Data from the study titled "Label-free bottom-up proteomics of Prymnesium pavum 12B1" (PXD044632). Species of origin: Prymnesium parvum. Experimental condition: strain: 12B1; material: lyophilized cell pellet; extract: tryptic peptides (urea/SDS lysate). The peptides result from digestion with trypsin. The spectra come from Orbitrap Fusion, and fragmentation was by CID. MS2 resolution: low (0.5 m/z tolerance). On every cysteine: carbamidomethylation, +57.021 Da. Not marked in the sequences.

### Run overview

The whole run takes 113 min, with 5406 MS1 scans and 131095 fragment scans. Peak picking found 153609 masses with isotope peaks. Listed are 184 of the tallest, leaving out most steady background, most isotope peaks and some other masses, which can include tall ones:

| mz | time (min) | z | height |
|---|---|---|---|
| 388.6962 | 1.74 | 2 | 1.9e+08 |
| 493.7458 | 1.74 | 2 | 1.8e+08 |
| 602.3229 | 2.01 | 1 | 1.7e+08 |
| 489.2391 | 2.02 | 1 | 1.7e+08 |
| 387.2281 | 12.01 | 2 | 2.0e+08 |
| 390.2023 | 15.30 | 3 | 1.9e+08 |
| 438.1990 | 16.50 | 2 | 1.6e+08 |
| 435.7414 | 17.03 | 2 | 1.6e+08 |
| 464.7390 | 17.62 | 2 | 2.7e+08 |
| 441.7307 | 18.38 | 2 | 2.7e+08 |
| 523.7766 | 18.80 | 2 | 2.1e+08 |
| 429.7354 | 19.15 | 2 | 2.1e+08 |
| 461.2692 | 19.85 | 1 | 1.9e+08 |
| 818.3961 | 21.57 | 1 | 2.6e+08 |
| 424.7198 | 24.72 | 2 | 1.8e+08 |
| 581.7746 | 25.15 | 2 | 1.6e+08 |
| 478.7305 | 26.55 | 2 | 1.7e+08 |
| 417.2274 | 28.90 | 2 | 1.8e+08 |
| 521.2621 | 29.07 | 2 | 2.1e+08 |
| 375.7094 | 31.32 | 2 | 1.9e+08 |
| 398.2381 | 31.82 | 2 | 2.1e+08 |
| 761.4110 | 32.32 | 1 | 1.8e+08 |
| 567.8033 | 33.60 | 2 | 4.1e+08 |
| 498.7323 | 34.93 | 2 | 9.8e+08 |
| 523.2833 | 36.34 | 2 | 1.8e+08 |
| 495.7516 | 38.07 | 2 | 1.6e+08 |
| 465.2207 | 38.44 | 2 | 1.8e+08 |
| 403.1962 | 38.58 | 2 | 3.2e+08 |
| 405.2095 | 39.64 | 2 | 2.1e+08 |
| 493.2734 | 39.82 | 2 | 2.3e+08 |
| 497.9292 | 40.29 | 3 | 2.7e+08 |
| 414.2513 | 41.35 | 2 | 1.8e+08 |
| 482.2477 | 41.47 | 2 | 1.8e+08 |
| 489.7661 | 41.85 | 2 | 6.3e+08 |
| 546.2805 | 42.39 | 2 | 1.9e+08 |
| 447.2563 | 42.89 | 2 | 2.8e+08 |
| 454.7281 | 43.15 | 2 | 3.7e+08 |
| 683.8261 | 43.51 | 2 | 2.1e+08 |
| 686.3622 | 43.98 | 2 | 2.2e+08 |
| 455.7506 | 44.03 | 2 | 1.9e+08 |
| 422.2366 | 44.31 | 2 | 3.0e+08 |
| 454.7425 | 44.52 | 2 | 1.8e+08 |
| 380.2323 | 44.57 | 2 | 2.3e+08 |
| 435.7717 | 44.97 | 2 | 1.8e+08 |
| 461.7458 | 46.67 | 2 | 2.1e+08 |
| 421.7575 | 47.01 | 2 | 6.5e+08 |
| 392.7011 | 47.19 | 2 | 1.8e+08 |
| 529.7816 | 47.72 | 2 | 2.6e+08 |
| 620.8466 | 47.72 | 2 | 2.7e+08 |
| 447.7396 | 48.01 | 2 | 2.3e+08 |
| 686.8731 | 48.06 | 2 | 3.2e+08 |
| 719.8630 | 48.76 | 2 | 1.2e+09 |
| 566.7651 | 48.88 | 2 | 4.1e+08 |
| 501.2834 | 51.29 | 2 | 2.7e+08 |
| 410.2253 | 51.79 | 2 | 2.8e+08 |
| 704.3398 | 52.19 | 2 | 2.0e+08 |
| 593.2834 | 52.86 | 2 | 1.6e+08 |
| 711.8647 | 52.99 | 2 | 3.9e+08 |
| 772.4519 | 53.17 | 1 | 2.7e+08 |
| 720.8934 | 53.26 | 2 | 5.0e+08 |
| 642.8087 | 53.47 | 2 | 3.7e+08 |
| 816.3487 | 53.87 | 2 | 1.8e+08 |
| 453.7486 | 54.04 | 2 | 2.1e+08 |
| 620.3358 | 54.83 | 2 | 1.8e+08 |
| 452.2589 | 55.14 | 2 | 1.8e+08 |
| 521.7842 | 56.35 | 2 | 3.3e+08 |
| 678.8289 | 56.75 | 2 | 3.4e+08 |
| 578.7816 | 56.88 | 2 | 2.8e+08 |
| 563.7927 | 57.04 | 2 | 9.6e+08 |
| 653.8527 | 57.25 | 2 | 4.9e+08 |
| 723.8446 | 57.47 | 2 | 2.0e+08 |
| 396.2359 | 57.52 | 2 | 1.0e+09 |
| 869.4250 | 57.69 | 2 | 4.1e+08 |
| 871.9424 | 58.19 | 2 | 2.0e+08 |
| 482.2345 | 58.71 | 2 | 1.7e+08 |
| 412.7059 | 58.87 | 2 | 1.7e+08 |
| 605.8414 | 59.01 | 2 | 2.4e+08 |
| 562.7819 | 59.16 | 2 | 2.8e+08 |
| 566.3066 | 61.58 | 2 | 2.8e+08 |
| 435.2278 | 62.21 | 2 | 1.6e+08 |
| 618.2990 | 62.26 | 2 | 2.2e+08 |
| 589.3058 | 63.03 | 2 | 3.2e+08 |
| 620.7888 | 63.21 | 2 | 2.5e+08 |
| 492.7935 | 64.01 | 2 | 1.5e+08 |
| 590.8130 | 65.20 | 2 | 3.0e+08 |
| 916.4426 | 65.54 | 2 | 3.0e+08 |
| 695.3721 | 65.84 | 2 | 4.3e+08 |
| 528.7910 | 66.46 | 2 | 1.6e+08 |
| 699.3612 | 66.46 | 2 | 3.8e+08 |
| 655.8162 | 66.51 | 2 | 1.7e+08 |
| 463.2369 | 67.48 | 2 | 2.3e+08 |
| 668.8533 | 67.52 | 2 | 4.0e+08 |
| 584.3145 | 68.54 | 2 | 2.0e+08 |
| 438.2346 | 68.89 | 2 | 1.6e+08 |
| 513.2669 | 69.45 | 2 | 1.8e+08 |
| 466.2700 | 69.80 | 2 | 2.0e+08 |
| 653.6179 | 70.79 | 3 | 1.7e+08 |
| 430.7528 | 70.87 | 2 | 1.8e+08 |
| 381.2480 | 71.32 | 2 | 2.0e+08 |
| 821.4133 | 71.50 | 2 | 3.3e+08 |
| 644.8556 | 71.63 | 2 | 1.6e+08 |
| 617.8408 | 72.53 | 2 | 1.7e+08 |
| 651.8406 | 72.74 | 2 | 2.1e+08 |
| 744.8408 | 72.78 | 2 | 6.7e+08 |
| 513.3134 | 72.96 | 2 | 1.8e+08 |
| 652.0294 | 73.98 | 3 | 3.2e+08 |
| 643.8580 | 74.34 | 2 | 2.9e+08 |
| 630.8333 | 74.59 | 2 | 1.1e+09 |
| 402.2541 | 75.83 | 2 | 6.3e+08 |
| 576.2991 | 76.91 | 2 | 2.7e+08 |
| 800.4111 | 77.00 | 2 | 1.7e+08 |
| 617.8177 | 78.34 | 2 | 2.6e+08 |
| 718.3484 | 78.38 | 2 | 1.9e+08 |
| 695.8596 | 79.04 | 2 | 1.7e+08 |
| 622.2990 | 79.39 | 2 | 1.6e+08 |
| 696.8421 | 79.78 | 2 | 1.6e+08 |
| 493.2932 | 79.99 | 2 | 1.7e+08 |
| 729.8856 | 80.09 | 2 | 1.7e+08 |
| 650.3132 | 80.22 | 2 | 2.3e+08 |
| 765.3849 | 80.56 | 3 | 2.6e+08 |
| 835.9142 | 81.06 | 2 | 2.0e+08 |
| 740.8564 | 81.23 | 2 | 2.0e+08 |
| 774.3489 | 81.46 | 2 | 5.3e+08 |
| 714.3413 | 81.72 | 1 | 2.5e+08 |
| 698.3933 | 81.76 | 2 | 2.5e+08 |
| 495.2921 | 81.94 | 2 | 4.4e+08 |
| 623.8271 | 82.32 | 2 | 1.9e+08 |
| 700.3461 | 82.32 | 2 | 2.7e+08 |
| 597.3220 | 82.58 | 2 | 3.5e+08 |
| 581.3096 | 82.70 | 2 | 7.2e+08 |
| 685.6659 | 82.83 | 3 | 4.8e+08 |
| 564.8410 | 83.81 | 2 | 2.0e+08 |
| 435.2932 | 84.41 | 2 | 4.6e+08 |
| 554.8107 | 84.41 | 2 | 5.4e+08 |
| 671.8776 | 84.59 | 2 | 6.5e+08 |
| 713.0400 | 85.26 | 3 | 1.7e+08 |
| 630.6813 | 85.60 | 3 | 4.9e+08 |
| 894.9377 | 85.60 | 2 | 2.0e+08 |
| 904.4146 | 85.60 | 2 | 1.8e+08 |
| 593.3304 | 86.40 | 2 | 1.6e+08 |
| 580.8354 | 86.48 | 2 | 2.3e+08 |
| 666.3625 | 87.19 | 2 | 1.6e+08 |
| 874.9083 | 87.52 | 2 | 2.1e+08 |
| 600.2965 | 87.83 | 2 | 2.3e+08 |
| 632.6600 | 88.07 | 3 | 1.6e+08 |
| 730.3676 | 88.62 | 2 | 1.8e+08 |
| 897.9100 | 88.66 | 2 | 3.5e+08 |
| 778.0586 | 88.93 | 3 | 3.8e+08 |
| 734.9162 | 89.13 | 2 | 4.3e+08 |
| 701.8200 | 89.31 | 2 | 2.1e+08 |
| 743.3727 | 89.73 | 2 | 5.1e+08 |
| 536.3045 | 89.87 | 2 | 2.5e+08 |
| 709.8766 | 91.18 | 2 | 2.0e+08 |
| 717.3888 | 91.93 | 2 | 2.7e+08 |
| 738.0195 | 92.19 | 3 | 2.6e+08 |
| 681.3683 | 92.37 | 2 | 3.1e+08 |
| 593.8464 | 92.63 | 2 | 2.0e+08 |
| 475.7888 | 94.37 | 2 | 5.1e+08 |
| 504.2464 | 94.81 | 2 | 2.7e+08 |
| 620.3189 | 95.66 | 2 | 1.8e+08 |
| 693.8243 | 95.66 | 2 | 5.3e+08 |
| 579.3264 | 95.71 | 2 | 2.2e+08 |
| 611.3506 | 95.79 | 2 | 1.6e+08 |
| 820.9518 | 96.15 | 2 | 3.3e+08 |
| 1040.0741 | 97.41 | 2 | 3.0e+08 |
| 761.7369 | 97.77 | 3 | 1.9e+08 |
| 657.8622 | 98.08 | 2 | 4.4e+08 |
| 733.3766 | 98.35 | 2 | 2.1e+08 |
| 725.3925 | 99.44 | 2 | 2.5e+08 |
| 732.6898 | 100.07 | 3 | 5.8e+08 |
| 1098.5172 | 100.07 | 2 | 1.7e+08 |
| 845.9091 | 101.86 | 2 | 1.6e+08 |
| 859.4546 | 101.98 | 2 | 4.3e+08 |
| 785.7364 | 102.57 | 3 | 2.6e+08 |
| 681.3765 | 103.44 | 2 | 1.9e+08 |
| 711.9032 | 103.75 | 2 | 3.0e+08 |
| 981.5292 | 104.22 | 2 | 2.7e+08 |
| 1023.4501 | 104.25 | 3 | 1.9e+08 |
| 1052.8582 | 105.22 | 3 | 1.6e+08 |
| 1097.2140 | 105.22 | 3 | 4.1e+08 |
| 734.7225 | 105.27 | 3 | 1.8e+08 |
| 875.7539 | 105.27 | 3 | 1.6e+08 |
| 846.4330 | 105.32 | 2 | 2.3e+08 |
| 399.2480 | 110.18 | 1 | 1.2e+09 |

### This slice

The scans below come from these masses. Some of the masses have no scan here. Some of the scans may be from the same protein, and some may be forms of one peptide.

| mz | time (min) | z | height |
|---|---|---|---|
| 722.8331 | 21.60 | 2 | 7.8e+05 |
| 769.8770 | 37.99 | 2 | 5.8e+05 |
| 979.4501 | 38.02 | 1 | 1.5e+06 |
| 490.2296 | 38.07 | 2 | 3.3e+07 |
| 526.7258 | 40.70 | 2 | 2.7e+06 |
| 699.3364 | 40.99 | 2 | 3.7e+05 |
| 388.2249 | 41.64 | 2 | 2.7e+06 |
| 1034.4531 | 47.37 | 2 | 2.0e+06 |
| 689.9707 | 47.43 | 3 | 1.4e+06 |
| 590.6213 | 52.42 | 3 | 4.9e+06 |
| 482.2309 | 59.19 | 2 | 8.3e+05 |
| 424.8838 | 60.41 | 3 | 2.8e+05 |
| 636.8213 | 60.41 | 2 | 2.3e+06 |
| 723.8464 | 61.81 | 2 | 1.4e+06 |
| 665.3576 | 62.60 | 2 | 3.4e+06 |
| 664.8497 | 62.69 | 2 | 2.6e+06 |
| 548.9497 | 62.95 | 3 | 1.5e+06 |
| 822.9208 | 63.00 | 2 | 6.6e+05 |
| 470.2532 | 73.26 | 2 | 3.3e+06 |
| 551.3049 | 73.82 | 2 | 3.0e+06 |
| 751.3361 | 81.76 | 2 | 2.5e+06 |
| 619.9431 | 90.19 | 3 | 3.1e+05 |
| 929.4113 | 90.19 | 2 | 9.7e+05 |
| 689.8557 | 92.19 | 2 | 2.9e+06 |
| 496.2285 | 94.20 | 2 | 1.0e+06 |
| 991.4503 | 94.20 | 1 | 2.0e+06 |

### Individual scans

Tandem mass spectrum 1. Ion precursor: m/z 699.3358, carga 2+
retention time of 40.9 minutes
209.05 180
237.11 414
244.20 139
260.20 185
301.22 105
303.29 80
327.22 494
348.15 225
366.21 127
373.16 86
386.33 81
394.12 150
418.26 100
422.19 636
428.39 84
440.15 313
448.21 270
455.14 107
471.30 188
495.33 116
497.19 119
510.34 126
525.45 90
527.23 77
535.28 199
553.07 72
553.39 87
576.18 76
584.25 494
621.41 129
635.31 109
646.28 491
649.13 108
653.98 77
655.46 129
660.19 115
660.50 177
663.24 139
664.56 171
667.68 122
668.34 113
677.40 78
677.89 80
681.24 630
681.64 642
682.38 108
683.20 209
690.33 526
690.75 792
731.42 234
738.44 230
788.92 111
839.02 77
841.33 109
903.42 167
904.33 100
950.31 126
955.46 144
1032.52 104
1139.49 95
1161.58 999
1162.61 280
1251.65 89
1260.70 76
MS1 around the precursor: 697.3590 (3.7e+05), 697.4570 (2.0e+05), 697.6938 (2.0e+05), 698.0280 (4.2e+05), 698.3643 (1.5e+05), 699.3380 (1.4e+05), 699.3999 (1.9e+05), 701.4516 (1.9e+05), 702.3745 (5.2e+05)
Assigned peaks:
a2	209.05
b2	237.11
y2	260.20
b3-H2O	348.15
b3	366.21
y3-H2O	373.16
y4	448.21
b4	495.33
y6	660.50
precursor-H2O²⁺	690.75
y7	731.42
b7	738.44
y9	903.42
y9 M+1	904.33
b9	950.31
y10	1032.52
y11	1161.58
y11 M+1	1162.61
b12	1251.65
y12	1260.70
Top candidate: HVEETAAPDGMLK, probability 99%
Source protein: FERM domain-containing protein (AB1Y20_016927, A0AB34ICC0)

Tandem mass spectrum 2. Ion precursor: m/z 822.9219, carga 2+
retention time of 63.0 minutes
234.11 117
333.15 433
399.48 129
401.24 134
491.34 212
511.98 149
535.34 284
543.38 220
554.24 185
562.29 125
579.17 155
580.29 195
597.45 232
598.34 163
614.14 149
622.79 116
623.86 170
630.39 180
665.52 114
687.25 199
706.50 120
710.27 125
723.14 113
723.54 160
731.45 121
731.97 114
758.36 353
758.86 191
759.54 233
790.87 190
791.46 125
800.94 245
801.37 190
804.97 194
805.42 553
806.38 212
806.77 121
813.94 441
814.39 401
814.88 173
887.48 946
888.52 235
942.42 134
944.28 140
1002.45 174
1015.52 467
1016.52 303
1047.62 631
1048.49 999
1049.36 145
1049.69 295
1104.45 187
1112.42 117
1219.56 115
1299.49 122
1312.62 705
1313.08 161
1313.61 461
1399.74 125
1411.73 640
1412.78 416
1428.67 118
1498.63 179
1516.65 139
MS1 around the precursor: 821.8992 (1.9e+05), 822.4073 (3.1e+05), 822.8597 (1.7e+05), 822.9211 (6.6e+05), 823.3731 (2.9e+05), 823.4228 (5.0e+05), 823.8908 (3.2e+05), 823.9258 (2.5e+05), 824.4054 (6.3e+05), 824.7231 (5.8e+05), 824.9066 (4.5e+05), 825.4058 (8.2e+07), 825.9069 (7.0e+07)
Assigned peaks:
y2	234.11
y3	333.15
b4	401.24
y11²⁺	622.79
y6	630.39
y12²⁺	687.25
b13²⁺	706.50
y13²⁺	723.14
y7	731.45
b7	758.36
precursor-H2O²⁺	813.94
y8	887.48
y8 M+1	888.52
y9	1002.45
b9	1015.52
b9 M+1	1016.52
b10	1112.42
b12	1312.62
b13	1411.73
b13 M+1	1412.78
b14	1498.63
Top candidate: SIAEELDRTPAEVSK, probability 99%
Source protein: DNA damage-binding protein 1 (AB1Y20_023502, A0AB34JEM3)

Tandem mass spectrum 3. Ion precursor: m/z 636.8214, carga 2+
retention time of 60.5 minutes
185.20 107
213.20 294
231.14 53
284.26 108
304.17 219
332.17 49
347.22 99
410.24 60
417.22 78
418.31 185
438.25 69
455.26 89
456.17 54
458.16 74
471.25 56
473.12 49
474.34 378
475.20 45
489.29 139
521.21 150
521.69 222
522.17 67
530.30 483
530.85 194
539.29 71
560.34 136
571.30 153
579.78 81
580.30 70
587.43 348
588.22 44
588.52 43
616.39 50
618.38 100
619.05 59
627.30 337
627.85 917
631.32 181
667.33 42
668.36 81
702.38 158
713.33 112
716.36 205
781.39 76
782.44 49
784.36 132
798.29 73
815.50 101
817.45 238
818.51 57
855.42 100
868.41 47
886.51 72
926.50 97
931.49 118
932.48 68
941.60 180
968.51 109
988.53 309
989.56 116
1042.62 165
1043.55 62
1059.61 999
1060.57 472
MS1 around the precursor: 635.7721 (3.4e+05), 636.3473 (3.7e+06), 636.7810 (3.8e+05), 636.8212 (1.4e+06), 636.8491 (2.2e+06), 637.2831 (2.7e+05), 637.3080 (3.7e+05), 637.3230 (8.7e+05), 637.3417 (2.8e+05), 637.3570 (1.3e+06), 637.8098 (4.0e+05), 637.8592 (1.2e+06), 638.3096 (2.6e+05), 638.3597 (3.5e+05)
Assigned peaks:
y3	347.22
y4	418.31
b5	458.16
y5-H2O	471.25
y5	489.29
y6	560.34
b6	571.30
precursor-H2O²⁺	627.85
y7	631.32
y8	702.38
b8	713.33
b9	784.36
y9	815.50
b10	855.42
y10-H2O	868.41
y10	886.51
b11	926.50
Top candidate: AADEALAAAAAAEK, probability 99%
Source protein: Calponin-homology (CH) domain-containing protein (AB1Y20_004954, A0AB34J560)

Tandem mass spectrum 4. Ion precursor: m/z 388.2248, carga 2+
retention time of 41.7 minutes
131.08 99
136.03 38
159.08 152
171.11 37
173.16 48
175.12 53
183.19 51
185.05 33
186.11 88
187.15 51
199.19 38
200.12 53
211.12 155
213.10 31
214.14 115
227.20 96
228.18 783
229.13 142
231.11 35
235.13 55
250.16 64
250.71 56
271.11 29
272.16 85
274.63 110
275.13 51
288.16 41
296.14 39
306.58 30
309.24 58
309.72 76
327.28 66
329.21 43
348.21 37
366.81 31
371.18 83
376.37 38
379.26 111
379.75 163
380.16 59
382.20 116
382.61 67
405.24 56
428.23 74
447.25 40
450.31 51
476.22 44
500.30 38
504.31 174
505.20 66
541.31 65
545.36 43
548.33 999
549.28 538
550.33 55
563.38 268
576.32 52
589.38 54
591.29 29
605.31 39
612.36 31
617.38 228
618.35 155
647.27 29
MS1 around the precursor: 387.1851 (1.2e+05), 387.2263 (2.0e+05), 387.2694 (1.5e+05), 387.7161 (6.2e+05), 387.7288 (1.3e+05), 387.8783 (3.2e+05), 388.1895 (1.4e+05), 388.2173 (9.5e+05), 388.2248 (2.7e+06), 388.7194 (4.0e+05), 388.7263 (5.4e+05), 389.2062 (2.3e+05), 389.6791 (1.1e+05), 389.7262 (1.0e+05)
Assigned peaks:
y1	175.12
b2	235.13
y2	272.16
y3	329.21
b3	348.21
precursor-H2O²⁺	379.26
y4	428.23
b4	447.25
b5	504.31
b5 M+1	505.20
y5	541.31
y6	612.36
Top candidate: YAIVGPR, probability 80%; else IAYGVPR, probability 5%
The evidence is split between these peptides.
Source protein: SGNH domain-containing protein (AB1Y20_000177, A0AB34K4L2), if the peptide is right

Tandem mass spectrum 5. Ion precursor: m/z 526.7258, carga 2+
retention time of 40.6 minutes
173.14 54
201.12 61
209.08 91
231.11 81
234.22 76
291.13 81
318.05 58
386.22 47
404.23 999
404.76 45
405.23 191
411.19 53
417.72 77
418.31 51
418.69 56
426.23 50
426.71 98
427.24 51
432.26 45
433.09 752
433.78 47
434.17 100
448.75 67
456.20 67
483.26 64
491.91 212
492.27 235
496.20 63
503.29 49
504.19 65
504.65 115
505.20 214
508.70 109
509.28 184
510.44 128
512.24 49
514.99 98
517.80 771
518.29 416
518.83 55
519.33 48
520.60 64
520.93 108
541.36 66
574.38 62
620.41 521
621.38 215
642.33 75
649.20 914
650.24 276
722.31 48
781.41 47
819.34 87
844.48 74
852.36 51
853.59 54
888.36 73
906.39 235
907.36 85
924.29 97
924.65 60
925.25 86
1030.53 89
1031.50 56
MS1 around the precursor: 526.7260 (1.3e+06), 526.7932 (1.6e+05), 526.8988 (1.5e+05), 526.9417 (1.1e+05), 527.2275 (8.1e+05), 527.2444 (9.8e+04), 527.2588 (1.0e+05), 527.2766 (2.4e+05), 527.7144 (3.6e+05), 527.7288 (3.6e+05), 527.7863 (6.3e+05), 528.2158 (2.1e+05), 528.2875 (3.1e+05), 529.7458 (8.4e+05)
Assigned peaks: no ion series assigned
Top candidate: none found

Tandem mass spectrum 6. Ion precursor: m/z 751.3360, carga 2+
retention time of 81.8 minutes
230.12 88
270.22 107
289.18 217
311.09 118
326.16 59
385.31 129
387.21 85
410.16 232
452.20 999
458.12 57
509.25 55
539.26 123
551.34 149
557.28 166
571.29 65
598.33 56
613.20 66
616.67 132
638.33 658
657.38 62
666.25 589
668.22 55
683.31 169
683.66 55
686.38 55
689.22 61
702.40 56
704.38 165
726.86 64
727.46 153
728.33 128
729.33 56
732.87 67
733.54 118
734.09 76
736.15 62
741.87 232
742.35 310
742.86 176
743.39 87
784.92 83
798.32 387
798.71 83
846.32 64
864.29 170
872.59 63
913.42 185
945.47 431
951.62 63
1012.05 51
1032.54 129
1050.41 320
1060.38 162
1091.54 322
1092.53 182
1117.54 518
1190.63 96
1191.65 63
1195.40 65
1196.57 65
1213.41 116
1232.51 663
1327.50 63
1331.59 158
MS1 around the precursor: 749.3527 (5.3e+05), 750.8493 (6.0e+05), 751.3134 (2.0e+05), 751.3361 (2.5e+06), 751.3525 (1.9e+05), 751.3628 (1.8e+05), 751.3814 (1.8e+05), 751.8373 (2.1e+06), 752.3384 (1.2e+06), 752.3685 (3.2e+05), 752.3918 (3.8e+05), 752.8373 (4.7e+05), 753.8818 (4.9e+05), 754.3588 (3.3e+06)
Assigned peaks:
b3	270.22
y2	289.18
b4	385.31
y3	452.20
b6-H2O	539.26
y4	551.34
b6	557.28
y10²⁺	616.67
y5	638.33
y11-H2O²⁺	657.38
y11²⁺	666.25
b7-H2O	686.38
b7	704.38
precursor-H2O²⁺	742.35
y6	798.32
b8-H2O	846.32
b8	864.29
y7	945.47
b10-H2O	1032.54
b10	1050.41
y8	1060.38
y9	1117.54
b11-H2O	1195.40
b11	1213.41
y10	1232.51
b12	1327.50
y11	1331.59
Top candidate: GIVDGDFCSVYNR, probability 99%
Source protein: DNA damage-binding protein 1 (AB1Y20_023502, A0AB34JEM3)

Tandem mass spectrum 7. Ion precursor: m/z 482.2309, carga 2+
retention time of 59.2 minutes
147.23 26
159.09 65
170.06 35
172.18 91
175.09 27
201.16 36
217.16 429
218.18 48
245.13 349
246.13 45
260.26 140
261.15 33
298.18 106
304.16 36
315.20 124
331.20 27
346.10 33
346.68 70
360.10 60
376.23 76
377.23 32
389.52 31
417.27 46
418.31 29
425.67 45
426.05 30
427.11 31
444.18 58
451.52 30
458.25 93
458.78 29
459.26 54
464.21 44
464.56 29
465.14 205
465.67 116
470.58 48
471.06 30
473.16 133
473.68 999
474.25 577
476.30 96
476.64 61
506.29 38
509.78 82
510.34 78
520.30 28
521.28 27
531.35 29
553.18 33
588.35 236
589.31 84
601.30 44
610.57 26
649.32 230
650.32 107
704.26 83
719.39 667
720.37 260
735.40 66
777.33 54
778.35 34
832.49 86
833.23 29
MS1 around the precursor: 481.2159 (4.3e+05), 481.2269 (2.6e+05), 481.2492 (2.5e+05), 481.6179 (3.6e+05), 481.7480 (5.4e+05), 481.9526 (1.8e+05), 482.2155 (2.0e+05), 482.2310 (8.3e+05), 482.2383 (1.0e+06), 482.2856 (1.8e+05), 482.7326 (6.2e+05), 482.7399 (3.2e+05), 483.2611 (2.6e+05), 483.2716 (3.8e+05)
Assigned peaks:
y1	147.23
y2	260.26
b2-NH3	298.18
b2	315.20
b3-H2O	426.05
b3-NH3	427.11
b3	444.18
precursor-H2O²⁺	473.68
y4	520.30
y5	649.32
y5 M+1	650.32
b5	704.26
y6	777.33
y6 M+1	778.35
Top candidate: WQEMEIK, probability 99%
Source protein: Uncharacterized protein (AB1Y20_014271, A0AB34IFR5)

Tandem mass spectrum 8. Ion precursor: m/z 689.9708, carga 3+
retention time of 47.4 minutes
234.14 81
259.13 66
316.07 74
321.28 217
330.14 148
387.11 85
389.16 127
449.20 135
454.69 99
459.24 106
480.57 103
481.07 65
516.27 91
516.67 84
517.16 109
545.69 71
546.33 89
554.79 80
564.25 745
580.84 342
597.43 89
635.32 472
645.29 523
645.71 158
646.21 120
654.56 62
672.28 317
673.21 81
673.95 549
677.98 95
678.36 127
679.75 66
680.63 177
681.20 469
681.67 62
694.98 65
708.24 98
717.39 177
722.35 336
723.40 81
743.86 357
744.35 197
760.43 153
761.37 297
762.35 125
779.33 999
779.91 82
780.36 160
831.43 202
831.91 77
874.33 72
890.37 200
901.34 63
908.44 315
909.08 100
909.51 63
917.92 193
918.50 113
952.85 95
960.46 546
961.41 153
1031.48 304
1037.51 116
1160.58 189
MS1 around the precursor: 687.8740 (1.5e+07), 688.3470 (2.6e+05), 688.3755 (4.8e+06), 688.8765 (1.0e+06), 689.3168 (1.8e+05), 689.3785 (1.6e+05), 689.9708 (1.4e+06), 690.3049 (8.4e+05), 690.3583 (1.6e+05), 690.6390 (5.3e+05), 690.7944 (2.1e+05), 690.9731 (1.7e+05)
Assigned peaks:
y2	234.14
b4²⁺	259.13
y3	321.28
b3	389.16
y4	449.20
y9²⁺	454.69
b9²⁺	516.27
b4	517.16
y11-H2O²⁺	545.69
y11²⁺	554.79
y5	564.25
b10²⁺	580.84
y6	635.32
b11²⁺ or b5	645.29
b12²⁺	673.95
b13²⁺	717.39
y7	722.35
y7 M+1	723.40
b14-H2O²⁺	743.86
b6	760.43
y8-H2O	761.37
y8	779.33
b7	831.43
b16²⁺	874.33
y9-H2O	890.37
y9	908.44
b17-H2O²⁺	909.08
b17²⁺	917.92
b8	960.46
b9	1031.48
y10	1037.51
b10	1160.58
Top candidate: FLQQQDAEAEEGSADQSSK, probability 99%
Source protein: Activator of Hsp90 ATPase AHSA1-like N-terminal domain-containing protein (AB1Y20_022890, A0AB34JCA8)

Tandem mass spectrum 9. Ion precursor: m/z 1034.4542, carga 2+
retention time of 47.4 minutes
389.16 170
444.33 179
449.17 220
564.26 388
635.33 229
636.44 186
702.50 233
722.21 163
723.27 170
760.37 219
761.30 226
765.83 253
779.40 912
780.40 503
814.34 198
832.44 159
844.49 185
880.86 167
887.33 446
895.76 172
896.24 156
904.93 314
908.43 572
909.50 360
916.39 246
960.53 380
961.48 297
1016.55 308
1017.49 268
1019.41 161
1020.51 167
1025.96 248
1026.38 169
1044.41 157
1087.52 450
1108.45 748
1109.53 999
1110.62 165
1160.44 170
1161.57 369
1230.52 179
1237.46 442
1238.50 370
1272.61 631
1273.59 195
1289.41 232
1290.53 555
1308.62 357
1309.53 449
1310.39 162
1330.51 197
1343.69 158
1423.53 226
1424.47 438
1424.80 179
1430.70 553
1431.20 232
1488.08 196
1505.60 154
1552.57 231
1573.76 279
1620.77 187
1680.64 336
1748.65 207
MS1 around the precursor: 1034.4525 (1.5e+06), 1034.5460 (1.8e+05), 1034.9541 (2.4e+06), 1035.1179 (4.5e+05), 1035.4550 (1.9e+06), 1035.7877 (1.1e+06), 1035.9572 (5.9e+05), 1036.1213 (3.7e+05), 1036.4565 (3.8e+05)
The same neutral mass as scan 8, at another charge and at about the same time. Shared peaks include scan 8's b8, b10, y4, y5, y6, y7, y8 and y9.
Assigned peaks:
b3	389.16
y4	449.17
y5	564.26
y6	635.33
y7	722.21
b6	760.37
y8-H2O	761.30
y8	779.40
y8 M+1	780.40
b7-NH3	814.34
y9	908.43
y9 M+1	909.50
b8	960.53
b8 M+1	961.48
y10-H2O	1019.41
y10-NH3	1020.51
y11	1108.45
b10	1160.44
y12	1237.46
y12 M+1	1238.50
b11-NH3	1272.61
b11-NH3 M+1	1273.59
y13	1308.62
y14	1423.53
Top candidate: FLQQQDAEAEEGSADQSSK, probability 99%
Source protein: Activator of Hsp90 ATPase AHSA1-like N-terminal domain-containing protein (AB1Y20_022890, A0AB34JCA8)

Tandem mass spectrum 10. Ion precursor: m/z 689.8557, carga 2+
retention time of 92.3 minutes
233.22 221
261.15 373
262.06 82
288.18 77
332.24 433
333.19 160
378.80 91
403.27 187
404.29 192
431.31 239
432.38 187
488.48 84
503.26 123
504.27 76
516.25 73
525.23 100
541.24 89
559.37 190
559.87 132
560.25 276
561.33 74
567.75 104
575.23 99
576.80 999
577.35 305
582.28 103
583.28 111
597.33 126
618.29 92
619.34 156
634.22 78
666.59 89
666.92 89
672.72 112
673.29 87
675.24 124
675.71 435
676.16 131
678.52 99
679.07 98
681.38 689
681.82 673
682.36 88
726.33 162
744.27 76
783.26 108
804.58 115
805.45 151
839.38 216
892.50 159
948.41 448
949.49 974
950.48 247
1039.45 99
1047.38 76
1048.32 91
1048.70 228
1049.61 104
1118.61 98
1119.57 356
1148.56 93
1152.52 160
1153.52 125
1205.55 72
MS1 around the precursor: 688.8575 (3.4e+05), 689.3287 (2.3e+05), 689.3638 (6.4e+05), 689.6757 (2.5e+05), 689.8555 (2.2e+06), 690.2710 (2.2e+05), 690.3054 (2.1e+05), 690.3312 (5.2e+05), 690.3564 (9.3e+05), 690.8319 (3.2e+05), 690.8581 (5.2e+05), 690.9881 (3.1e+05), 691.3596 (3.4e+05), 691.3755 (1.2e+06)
Assigned peaks:
a2	233.22
b2	261.15
y2	288.18
b3	332.24
a4	403.27
b4	431.31
b5	488.48
y4	503.26
y10²⁺	559.87
b6	575.23
y5	618.29
precursor-NH3²⁺	681.82
b7-NH3	744.27
y6	804.58
y8	948.41
y9	1047.38
y10	1118.61
Top candidate: FLAVGSWDNTIR, probability 99%
Source protein: DNA damage-binding protein 1 (AB1Y20_023502, A0AB34JEM3)

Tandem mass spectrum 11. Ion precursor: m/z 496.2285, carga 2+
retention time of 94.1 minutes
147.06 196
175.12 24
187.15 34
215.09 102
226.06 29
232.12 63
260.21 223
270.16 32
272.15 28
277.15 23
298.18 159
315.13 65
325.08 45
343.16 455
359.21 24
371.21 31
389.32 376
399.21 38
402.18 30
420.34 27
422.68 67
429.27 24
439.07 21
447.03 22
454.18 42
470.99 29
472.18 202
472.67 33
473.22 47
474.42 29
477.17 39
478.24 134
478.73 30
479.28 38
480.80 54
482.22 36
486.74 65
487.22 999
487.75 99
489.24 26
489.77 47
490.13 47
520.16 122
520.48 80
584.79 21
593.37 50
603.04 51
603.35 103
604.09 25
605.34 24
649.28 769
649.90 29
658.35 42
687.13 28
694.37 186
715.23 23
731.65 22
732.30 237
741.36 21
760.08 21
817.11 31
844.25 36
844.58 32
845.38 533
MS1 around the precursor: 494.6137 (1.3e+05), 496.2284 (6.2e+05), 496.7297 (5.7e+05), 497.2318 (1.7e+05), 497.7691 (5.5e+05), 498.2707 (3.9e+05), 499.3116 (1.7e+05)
Compared with scan 7, the neutral mass is about 28.00 Da heavier. Shared peaks include that scan's y1, y2, y4 and y5. Shifted by that mass: scan 7's b2 to 343.16, b3 to 472.18, b5 to 732.30.
Assigned peaks:
y1	147.06
a1	187.15
b1	215.09
y2	260.21
a2	315.13
b2	343.16
y3-H2O	371.21
y3	389.32
b3-H2O	454.18
b3	472.18
precursor-H2O²⁺	487.22
y4	520.16
b4	603.35
y5	649.28
b5-NH3	715.23
b5	732.30
b6	845.38
Top candidate: [Formyl]-WQEMEIK, probability 90%
Source protein: Uncharacterized protein (AB1Y20_014271, A0AB34IFR5)

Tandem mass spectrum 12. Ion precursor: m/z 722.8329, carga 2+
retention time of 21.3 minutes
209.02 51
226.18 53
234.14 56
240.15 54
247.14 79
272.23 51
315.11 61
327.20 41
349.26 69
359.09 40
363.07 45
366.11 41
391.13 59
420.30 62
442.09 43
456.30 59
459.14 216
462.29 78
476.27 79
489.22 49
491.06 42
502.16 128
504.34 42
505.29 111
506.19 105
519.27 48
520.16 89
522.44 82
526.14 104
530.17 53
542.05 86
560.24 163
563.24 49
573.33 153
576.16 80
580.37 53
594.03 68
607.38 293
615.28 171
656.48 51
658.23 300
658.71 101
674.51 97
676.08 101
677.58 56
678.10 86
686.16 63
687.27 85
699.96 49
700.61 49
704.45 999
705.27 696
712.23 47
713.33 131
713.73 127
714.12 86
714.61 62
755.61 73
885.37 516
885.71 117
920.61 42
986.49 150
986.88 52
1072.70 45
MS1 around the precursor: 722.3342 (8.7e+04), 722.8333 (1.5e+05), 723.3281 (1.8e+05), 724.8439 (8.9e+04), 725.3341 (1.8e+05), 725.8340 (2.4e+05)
Assigned peaks:
y2	272.23
b4-NH3	442.09
b4	459.14
y4	502.16
b5	560.24
y5	573.33
y11²⁺	615.28
precursor-H2O²⁺	713.73
y8	885.37
y9	986.49
Top candidate: SQNETPSQAETPR, probability 99%
Source protein: FERM domain-containing protein (AB1Y20_016927, A0AB34ICC0)

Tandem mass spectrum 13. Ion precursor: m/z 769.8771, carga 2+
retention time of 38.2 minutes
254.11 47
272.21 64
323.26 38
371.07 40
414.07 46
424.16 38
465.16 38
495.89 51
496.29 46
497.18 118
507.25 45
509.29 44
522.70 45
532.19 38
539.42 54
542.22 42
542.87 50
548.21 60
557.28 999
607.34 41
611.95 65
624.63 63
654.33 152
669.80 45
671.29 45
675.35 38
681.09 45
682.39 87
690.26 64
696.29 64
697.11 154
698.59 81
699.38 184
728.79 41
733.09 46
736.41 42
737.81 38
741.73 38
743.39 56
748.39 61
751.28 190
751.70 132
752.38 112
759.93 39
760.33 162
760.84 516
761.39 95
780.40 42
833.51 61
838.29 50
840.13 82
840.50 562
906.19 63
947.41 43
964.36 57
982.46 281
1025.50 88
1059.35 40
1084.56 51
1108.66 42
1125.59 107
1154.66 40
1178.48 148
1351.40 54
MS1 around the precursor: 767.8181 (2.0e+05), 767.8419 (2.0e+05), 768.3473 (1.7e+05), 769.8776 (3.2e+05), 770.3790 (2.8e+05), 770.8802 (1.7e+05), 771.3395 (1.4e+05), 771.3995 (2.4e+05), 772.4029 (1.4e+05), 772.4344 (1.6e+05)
Assigned peaks:
y2-H2O	254.11
y2	272.21
b5-H2O	496.29
b5-NH3	497.18
y5	557.28
a7	671.29
b7-NH3	682.39
y14-H2O²⁺	697.11
b7	699.38
y7	743.39
precursor-H2O²⁺	760.84
y8	840.50
b10-H2O	964.36
b10	982.46
y10	1025.50
Top candidate: QAENAGQPSVPSTPR, probability 90%
Source protein: FERM domain-containing protein (AB1Y20_016927, A0AB34ICC0)

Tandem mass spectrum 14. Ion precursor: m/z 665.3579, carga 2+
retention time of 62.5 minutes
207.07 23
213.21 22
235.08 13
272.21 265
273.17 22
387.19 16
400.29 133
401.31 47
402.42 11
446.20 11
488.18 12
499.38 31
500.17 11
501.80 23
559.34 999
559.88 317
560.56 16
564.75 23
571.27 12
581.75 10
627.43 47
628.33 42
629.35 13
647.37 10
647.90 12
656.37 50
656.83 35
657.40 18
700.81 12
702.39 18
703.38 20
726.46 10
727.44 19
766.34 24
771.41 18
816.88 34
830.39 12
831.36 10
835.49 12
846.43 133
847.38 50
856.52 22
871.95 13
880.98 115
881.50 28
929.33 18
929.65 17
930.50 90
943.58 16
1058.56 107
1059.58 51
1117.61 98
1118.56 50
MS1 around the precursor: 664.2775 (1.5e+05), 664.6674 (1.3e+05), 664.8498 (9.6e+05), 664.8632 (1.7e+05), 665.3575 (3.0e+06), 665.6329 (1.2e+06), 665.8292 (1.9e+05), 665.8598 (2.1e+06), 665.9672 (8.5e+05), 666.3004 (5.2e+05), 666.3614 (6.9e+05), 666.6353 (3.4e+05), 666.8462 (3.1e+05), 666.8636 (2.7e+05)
Assigned peaks:
b2	213.21
y2	272.21
y9-H2O²⁺	501.80
y5	559.34
precursor-H2O²⁺	656.37
b10	1058.56
b10 M+1	1059.58
y10	1117.61
y10 M+1	1118.56
Top candidate: IVPGQYIATDPR, probability 99%
Source protein: DNA damage-binding protein 1 (AB1Y20_023502, A0AB34JEM3)

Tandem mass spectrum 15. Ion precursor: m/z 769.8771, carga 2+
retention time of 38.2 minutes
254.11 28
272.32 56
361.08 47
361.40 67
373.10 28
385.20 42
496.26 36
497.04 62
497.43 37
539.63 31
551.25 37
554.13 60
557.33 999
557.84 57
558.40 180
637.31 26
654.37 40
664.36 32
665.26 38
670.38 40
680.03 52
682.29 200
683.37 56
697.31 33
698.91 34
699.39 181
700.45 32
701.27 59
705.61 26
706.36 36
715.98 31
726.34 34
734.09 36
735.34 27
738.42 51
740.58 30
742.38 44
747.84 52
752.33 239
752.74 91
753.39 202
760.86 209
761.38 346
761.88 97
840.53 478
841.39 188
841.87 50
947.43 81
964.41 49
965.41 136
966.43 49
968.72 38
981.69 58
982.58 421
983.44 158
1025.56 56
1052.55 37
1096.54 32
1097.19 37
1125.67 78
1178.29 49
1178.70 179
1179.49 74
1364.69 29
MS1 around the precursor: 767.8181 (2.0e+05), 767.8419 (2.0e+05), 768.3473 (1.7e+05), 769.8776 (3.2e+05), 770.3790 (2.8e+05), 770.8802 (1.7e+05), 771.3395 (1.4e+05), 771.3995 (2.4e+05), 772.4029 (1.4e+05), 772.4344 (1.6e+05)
The same precursor as scan 13 and at about the same time. The peaks in common include scan 13's b7, b10, y2, y5, y8 and y10.
Assigned peaks:
y2	272.32
y3	373.10
b5-H2O	496.26
b5-NH3	497.43
y5	557.33
y13²⁺	670.38
b7-NH3	682.29
b7-NH3 M+1	683.37
b7	699.39
b7 M+1	700.45
precursor-H2O²⁺	761.38
y8	840.53
y8 M+1	841.39
b10-H2O	964.41
b10-NH3	965.41
b10-NH3 M+1	966.43
y9	968.72
b10	982.58
b10 M+1	983.44
y10	1025.56
y11	1096.54
b14	1364.69
Top candidate: QAENAGQPSVPSTPR, probability 99%
Source protein: FERM domain-containing protein (AB1Y20_016927, A0AB34ICC0)

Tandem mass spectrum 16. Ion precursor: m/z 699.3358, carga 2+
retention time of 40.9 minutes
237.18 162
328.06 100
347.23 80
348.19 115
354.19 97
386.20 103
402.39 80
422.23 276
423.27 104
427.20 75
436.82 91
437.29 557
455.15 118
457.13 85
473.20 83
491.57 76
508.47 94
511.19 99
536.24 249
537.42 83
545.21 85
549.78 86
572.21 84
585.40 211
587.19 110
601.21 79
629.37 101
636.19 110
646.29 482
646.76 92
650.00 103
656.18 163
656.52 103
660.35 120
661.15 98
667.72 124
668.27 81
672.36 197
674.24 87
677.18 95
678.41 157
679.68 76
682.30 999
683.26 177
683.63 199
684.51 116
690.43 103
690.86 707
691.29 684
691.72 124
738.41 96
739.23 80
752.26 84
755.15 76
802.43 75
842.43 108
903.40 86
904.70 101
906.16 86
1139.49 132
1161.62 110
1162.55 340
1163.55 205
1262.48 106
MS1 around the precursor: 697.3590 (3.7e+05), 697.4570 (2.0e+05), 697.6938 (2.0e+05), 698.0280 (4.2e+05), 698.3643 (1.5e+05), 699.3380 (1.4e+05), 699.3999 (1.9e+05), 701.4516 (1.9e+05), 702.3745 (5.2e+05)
Same precursor as scan 1 and at about the same time. Shared peaks include scan 1's b2, b7, y6, y9 and y11.
Assigned peaks:
b2	237.18
b3-H2O	348.19
y5-H2O	545.21
y6	660.35
precursor-H2O²⁺	690.43
precursor-NH3²⁺	691.29
b7	738.41
y8	802.43
y9	903.40
y11	1161.62
Top candidate: HVEETAAPDGMLK, probability 90%
Source protein: FERM domain-containing protein (AB1Y20_016927, A0AB34ICC0)

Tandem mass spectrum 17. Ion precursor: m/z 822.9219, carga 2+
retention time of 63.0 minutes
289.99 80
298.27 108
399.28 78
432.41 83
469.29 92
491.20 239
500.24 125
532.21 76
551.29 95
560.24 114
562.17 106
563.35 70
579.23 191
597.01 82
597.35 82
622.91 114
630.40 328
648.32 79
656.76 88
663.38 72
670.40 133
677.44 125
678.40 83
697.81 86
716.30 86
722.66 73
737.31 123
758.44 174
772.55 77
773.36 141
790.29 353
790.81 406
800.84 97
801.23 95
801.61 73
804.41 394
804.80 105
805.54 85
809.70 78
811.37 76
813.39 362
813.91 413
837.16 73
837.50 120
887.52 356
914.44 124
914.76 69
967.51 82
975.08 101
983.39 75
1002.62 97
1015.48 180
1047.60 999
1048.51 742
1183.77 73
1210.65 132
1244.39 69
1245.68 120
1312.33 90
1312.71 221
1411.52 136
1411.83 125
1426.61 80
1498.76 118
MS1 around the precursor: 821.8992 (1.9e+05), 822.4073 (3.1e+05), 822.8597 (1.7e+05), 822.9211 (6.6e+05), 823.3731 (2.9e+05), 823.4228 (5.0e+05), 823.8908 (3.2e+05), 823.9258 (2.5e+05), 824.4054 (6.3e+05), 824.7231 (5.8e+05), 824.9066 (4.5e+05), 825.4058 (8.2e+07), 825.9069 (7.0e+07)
Same precursor as scan 2 and at about the same time. Shared peaks include that scan's b9, b12, b13, b14, y6, y8, y9 and y11²⁺.
Assigned peaks:
y11²⁺	622.91
y6	630.40
b7	758.44
precursor-H2O²⁺	813.91
y8	887.52
b8	914.44
y9	1002.62
b9	1015.48
b11	1183.77
b12	1312.71
b13	1411.83
b14	1498.76
Top candidate: SIAEELDRTPAEVSK, probability 99%
Source protein: DNA damage-binding protein 1 (AB1Y20_023502, A0AB34JEM3)

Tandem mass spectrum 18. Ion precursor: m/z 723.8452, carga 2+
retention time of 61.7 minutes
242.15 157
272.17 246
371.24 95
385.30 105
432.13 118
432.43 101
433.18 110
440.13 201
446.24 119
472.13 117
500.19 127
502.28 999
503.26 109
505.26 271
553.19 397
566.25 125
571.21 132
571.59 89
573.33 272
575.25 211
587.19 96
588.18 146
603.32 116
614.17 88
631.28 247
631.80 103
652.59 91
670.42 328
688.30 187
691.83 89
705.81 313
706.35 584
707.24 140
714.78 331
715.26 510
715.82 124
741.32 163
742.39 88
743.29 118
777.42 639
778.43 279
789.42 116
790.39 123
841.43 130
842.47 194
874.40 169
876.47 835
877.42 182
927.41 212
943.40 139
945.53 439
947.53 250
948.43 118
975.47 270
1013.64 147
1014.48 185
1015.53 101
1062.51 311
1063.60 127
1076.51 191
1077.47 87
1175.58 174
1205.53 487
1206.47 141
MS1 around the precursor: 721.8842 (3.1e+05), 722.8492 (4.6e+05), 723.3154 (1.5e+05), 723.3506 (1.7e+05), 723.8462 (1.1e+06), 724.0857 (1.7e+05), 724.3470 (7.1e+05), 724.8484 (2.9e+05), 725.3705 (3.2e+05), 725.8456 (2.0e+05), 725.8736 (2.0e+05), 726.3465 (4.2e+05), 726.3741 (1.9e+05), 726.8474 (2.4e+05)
Assigned peaks:
b2	242.15
b3	371.24
y4	446.24
b4	500.19
y5	575.25
y11²⁺	603.32
b6	670.42
y6-H2O	688.30
y6	706.35
y6 M+1	707.24
precursor-H2O²⁺	715.26
b7	741.32
b7 M+1	742.39
y7	777.42
y7 M+1	778.43
y9	947.53
y9 M+1	948.43
y10	1076.51
y10 M+1	1077.47
y11	1205.53
y11 M+1	1206.47
Top candidate: LQEEGIAMEAEAR, probability 95%
Source protein: Calponin-homology (CH) domain-containing protein (AB1Y20_004954, A0AB34J560)

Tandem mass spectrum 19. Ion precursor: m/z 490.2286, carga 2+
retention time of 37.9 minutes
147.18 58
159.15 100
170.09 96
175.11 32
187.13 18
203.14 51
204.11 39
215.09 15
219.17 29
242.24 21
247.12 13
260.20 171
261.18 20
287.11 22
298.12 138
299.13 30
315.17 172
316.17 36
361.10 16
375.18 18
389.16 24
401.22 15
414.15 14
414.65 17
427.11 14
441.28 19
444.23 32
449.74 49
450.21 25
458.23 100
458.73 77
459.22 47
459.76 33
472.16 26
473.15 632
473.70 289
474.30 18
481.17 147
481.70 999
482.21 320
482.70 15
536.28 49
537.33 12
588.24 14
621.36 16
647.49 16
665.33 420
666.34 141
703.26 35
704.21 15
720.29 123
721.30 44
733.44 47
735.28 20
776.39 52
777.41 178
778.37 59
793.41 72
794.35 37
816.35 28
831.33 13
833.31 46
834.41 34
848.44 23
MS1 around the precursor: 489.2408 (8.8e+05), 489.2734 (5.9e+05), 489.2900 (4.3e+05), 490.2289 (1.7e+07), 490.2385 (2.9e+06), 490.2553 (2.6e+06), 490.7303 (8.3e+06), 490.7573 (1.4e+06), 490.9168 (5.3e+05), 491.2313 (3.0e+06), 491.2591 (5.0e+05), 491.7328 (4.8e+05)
Relative to scan 7, this peptide measures about 16.00 Da heavier. The peaks in common include scan 7's b2, b3, y1 and y2. Shifted by that mass: that scan's b5 to 720.29, y4 to 536.28, y5 to 665.33, y6 to 793.41.
Assigned peaks:
y1	147.18
y2-H2O	242.24
y2	260.20
a2	287.11
b2-NH3	298.12
b2	315.17
y3	389.16
b3	444.23
precursor-H2O²⁺	481.17
precursor-NH3²⁺	482.21
y4	536.28
y4 M+1	537.33
y5	665.33
y5 M+1	666.34
b5-NH3	703.26
b5-NH3 M+1	704.21
b5	720.29
b5 M+1	721.30
y6-NH3	776.39
y6	793.41
y6 M+1	794.35
b6-NH3	816.35
b6	833.31
Top candidate: WQEM[Oxidation]EIK, probability 99%
Source protein: Uncharacterized protein (AB1Y20_014271, A0AB34IFR5)

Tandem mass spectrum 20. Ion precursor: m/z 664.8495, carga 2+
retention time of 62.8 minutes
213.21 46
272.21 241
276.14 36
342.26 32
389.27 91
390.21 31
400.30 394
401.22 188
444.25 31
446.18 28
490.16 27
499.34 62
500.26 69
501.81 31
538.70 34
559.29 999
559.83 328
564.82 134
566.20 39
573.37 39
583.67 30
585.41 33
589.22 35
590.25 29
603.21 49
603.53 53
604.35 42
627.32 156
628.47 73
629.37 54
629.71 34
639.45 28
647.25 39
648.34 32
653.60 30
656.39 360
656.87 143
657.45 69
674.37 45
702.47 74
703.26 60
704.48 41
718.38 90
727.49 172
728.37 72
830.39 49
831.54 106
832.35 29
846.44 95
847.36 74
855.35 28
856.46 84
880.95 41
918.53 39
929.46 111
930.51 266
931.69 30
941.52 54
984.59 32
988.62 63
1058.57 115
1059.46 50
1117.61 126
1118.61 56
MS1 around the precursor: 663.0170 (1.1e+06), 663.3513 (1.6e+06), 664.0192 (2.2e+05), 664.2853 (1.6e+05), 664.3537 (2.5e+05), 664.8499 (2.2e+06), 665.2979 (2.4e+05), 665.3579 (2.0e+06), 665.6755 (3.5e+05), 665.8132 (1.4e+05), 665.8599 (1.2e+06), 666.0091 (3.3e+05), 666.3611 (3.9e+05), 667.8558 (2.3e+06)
Assigned peaks:
y4	400.30
a4	446.18
y5	499.34
y11²⁺	564.82
b5-H2O	585.41
b5	603.21
y7	627.32
y7 M+1	628.47
a6	674.37
b6	702.47
b8	830.39
y9	855.35
b9	929.46
Top candidate: ISCIEVGAVPAGR, probability 99%
Source protein: DNA damage-binding protein 1 (AB1Y20_023502, A0AB34JEM3)

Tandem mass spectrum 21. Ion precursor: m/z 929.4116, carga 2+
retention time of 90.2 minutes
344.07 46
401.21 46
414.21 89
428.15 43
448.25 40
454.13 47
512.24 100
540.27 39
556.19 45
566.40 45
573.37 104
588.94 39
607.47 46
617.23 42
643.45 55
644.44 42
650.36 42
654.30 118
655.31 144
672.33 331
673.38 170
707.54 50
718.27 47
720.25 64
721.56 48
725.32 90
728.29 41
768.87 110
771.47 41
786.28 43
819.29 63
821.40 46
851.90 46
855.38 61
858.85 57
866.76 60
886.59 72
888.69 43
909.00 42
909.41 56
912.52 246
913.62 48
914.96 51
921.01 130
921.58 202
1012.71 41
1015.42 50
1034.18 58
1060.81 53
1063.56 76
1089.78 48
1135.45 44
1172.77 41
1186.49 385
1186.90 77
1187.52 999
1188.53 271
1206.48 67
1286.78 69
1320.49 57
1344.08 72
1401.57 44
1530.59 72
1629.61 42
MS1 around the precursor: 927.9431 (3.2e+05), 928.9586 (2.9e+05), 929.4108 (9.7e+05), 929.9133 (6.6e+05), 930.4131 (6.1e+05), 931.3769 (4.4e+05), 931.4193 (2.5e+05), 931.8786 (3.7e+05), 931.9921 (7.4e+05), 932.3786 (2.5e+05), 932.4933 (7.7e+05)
Assigned peaks:
b5-NH3	556.19
b5	573.37
y11²⁺	643.45
b6-H2O	654.30
b6-NH3	655.31
b6	672.33
b6 M+1	673.38
y7	855.38
y8-NH3	909.41
y10	1186.49
b11-H2O	1187.52
Top candidate: TQVEDVPYAMANFCGR, probability 90%
Source protein: DNA damage-binding protein 1 (AB1Y20_023502, A0AB34JEM3)

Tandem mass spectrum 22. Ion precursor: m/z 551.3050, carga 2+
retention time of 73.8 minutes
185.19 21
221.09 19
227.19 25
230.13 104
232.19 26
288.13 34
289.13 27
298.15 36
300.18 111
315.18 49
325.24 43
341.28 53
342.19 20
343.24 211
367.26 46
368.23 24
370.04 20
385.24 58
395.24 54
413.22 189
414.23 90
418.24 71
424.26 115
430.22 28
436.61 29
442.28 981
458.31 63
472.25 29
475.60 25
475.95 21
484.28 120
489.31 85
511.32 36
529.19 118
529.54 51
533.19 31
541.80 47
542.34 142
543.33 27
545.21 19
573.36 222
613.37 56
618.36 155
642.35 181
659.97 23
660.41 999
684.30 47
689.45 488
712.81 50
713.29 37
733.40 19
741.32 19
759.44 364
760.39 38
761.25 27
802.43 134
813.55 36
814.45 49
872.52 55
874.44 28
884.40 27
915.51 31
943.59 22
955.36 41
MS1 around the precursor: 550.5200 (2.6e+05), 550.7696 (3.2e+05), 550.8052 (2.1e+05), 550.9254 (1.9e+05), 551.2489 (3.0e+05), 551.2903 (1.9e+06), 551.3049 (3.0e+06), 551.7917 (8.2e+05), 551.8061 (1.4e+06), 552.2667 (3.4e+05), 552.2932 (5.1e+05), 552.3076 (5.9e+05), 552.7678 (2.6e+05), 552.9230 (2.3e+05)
Assigned peaks:
b3	230.13
y2	232.19
a4	315.18
b4-H2O	325.24
b4	343.24
b5-H2O or y4-H2O	424.26
y4 or b5	442.28
y9²⁺	472.25
b6-H2O	511.32
b6	529.19
precursor-H2O²⁺	542.34
y5	573.36
b7-H2O or y6-H2O	642.35
y6	660.41
y7	759.44
y7 M+1	760.39
y8	872.52
y9	943.59
Top candidate: SAALVSMPLGR, probability 99%
Source protein: DNA damage-binding protein 1 (AB1Y20_023502, A0AB34JEM3)

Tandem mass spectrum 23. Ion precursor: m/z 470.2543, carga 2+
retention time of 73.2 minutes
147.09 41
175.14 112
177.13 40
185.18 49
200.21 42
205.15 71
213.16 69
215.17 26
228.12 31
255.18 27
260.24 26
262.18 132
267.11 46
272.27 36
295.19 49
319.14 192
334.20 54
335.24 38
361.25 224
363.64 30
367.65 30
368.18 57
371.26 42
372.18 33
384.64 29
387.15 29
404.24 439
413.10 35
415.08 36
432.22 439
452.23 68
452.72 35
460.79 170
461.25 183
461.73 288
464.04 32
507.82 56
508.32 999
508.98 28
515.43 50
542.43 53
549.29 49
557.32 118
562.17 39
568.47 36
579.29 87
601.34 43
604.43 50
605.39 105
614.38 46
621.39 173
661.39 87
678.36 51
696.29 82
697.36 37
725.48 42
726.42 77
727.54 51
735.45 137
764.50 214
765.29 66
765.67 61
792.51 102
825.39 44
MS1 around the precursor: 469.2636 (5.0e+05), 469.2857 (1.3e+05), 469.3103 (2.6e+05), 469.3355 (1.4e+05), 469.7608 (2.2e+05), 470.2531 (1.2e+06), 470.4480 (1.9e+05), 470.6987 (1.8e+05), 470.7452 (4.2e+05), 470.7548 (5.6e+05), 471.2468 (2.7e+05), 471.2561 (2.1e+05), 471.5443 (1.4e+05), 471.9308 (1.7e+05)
Assigned peaks:
y1	175.14
a2	177.13
b2	205.15
y2	262.18
b3	319.14
y3	361.25
a4	404.24
b4	432.22
precursor-H2O²⁺	461.25
y4	508.32
b5	579.29
y5-NH3	604.43
y5	621.39
b6-NH3	661.39
b6	678.36
y6	735.45
y7	792.51
Top candidate: FGNIFVSR, probability 99%
Source protein: DNA damage-binding protein 1 (AB1Y20_023502, A0AB34JEM3)

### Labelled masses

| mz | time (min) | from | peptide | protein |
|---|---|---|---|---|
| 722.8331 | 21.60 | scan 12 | SQNETPSQAETPR | FERM domain-containing protein (A0AB34ICC0) |
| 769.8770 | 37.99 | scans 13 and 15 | QAENAGQPSVPSTPR | FERM domain-containing protein (A0AB34ICC0) |
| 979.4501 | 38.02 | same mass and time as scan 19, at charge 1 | WQEM[Oxidation]EIK | Uncharacterized protein (A0AB34IFR5) |
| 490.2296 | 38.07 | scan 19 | WQEM[Oxidation]EIK | Uncharacterized protein (A0AB34IFR5) |
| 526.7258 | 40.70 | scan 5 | unknown | - |
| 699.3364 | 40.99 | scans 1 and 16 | HVEETAAPDGMLK | FERM domain-containing protein (A0AB34ICC0) |
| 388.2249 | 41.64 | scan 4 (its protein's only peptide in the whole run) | YAIVGPR (uncertain) | SGNH domain-containing protein (A0AB34K4L2), if the peptide is right (rests on one peptide) |
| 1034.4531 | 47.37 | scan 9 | FLQQQDAEAEEGSADQSSK | Activator of Hsp90 ATPase AHSA1-like N-terminal domain-containing protein (A0AB34JCA8) |
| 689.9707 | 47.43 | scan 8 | FLQQQDAEAEEGSADQSSK | Activator of Hsp90 ATPase AHSA1-like N-terminal domain-containing protein (A0AB34JCA8) |
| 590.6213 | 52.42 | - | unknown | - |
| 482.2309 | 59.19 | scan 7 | WQEMEIK | Uncharacterized protein (A0AB34IFR5) |
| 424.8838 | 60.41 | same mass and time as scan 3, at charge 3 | AADEALAAAAAAEK | Calponin-homology (CH) domain-containing protein (A0AB34J560) |
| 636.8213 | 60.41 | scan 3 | AADEALAAAAAAEK | Calponin-homology (CH) domain-containing protein (A0AB34J560) |
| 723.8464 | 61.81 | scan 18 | LQEEGIAMEAEAR | Calponin-homology (CH) domain-containing protein (A0AB34J560) |
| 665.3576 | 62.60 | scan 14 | IVPGQYIATDPR | DNA damage-binding protein 1 (A0AB34JEM3) |
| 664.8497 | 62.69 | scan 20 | ISCIEVGAVPAGR | DNA damage-binding protein 1 (A0AB34JEM3) |
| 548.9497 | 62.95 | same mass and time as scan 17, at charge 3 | SIAEELDRTPAEVSK | DNA damage-binding protein 1 (A0AB34JEM3) |
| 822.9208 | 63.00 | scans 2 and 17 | SIAEELDRTPAEVSK | DNA damage-binding protein 1 (A0AB34JEM3) |
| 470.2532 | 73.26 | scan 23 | FGNIFVSR | DNA damage-binding protein 1 (A0AB34JEM3) |
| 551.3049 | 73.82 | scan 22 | SAALVSMPLGR | DNA damage-binding protein 1 (A0AB34JEM3) |
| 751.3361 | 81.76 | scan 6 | GIVDGDFCSVYNR | DNA damage-binding protein 1 (A0AB34JEM3) |
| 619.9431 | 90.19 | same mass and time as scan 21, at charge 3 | TQVEDVPYAMANFCGR | DNA damage-binding protein 1 (A0AB34JEM3) |
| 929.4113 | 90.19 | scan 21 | TQVEDVPYAMANFCGR | DNA damage-binding protein 1 (A0AB34JEM3) |
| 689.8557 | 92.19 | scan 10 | FLAVGSWDNTIR | DNA damage-binding protein 1 (A0AB34JEM3) |
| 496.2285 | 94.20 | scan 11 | [Formyl]-WQEMEIK | Uncharacterized protein (A0AB34IFR5) |
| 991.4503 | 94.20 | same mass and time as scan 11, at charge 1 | [Formyl]-WQEMEIK | Uncharacterized protein (A0AB34IFR5) |

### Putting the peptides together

- Scans 1, 12, 13, 15 and 16: 3 peptides of FERM domain-containing protein (AB1Y20_016927, A0AB34ICC0). These scans cover residues 233-245, 321-335 and 406-418 of its 1290 residues.
- Scans 2, 6, 10, 14, 17, 20, 21, 22 and 23: 8 peptides of DNA damage-binding protein 1 (AB1Y20_023502, A0AB34JEM3). These scans cover residues 114-125, 584-596, 601-612, 636-646, 928-943, 1036-1043, 1158-1170 and 1178-1192 of its 1202 residues.
- Scans 3 and 18: 2 peptides of Calponin-homology (CH) domain-containing protein (AB1Y20_004954, A0AB34J560). These scans cover residues 12-24 and 258-271 of its 505 residues.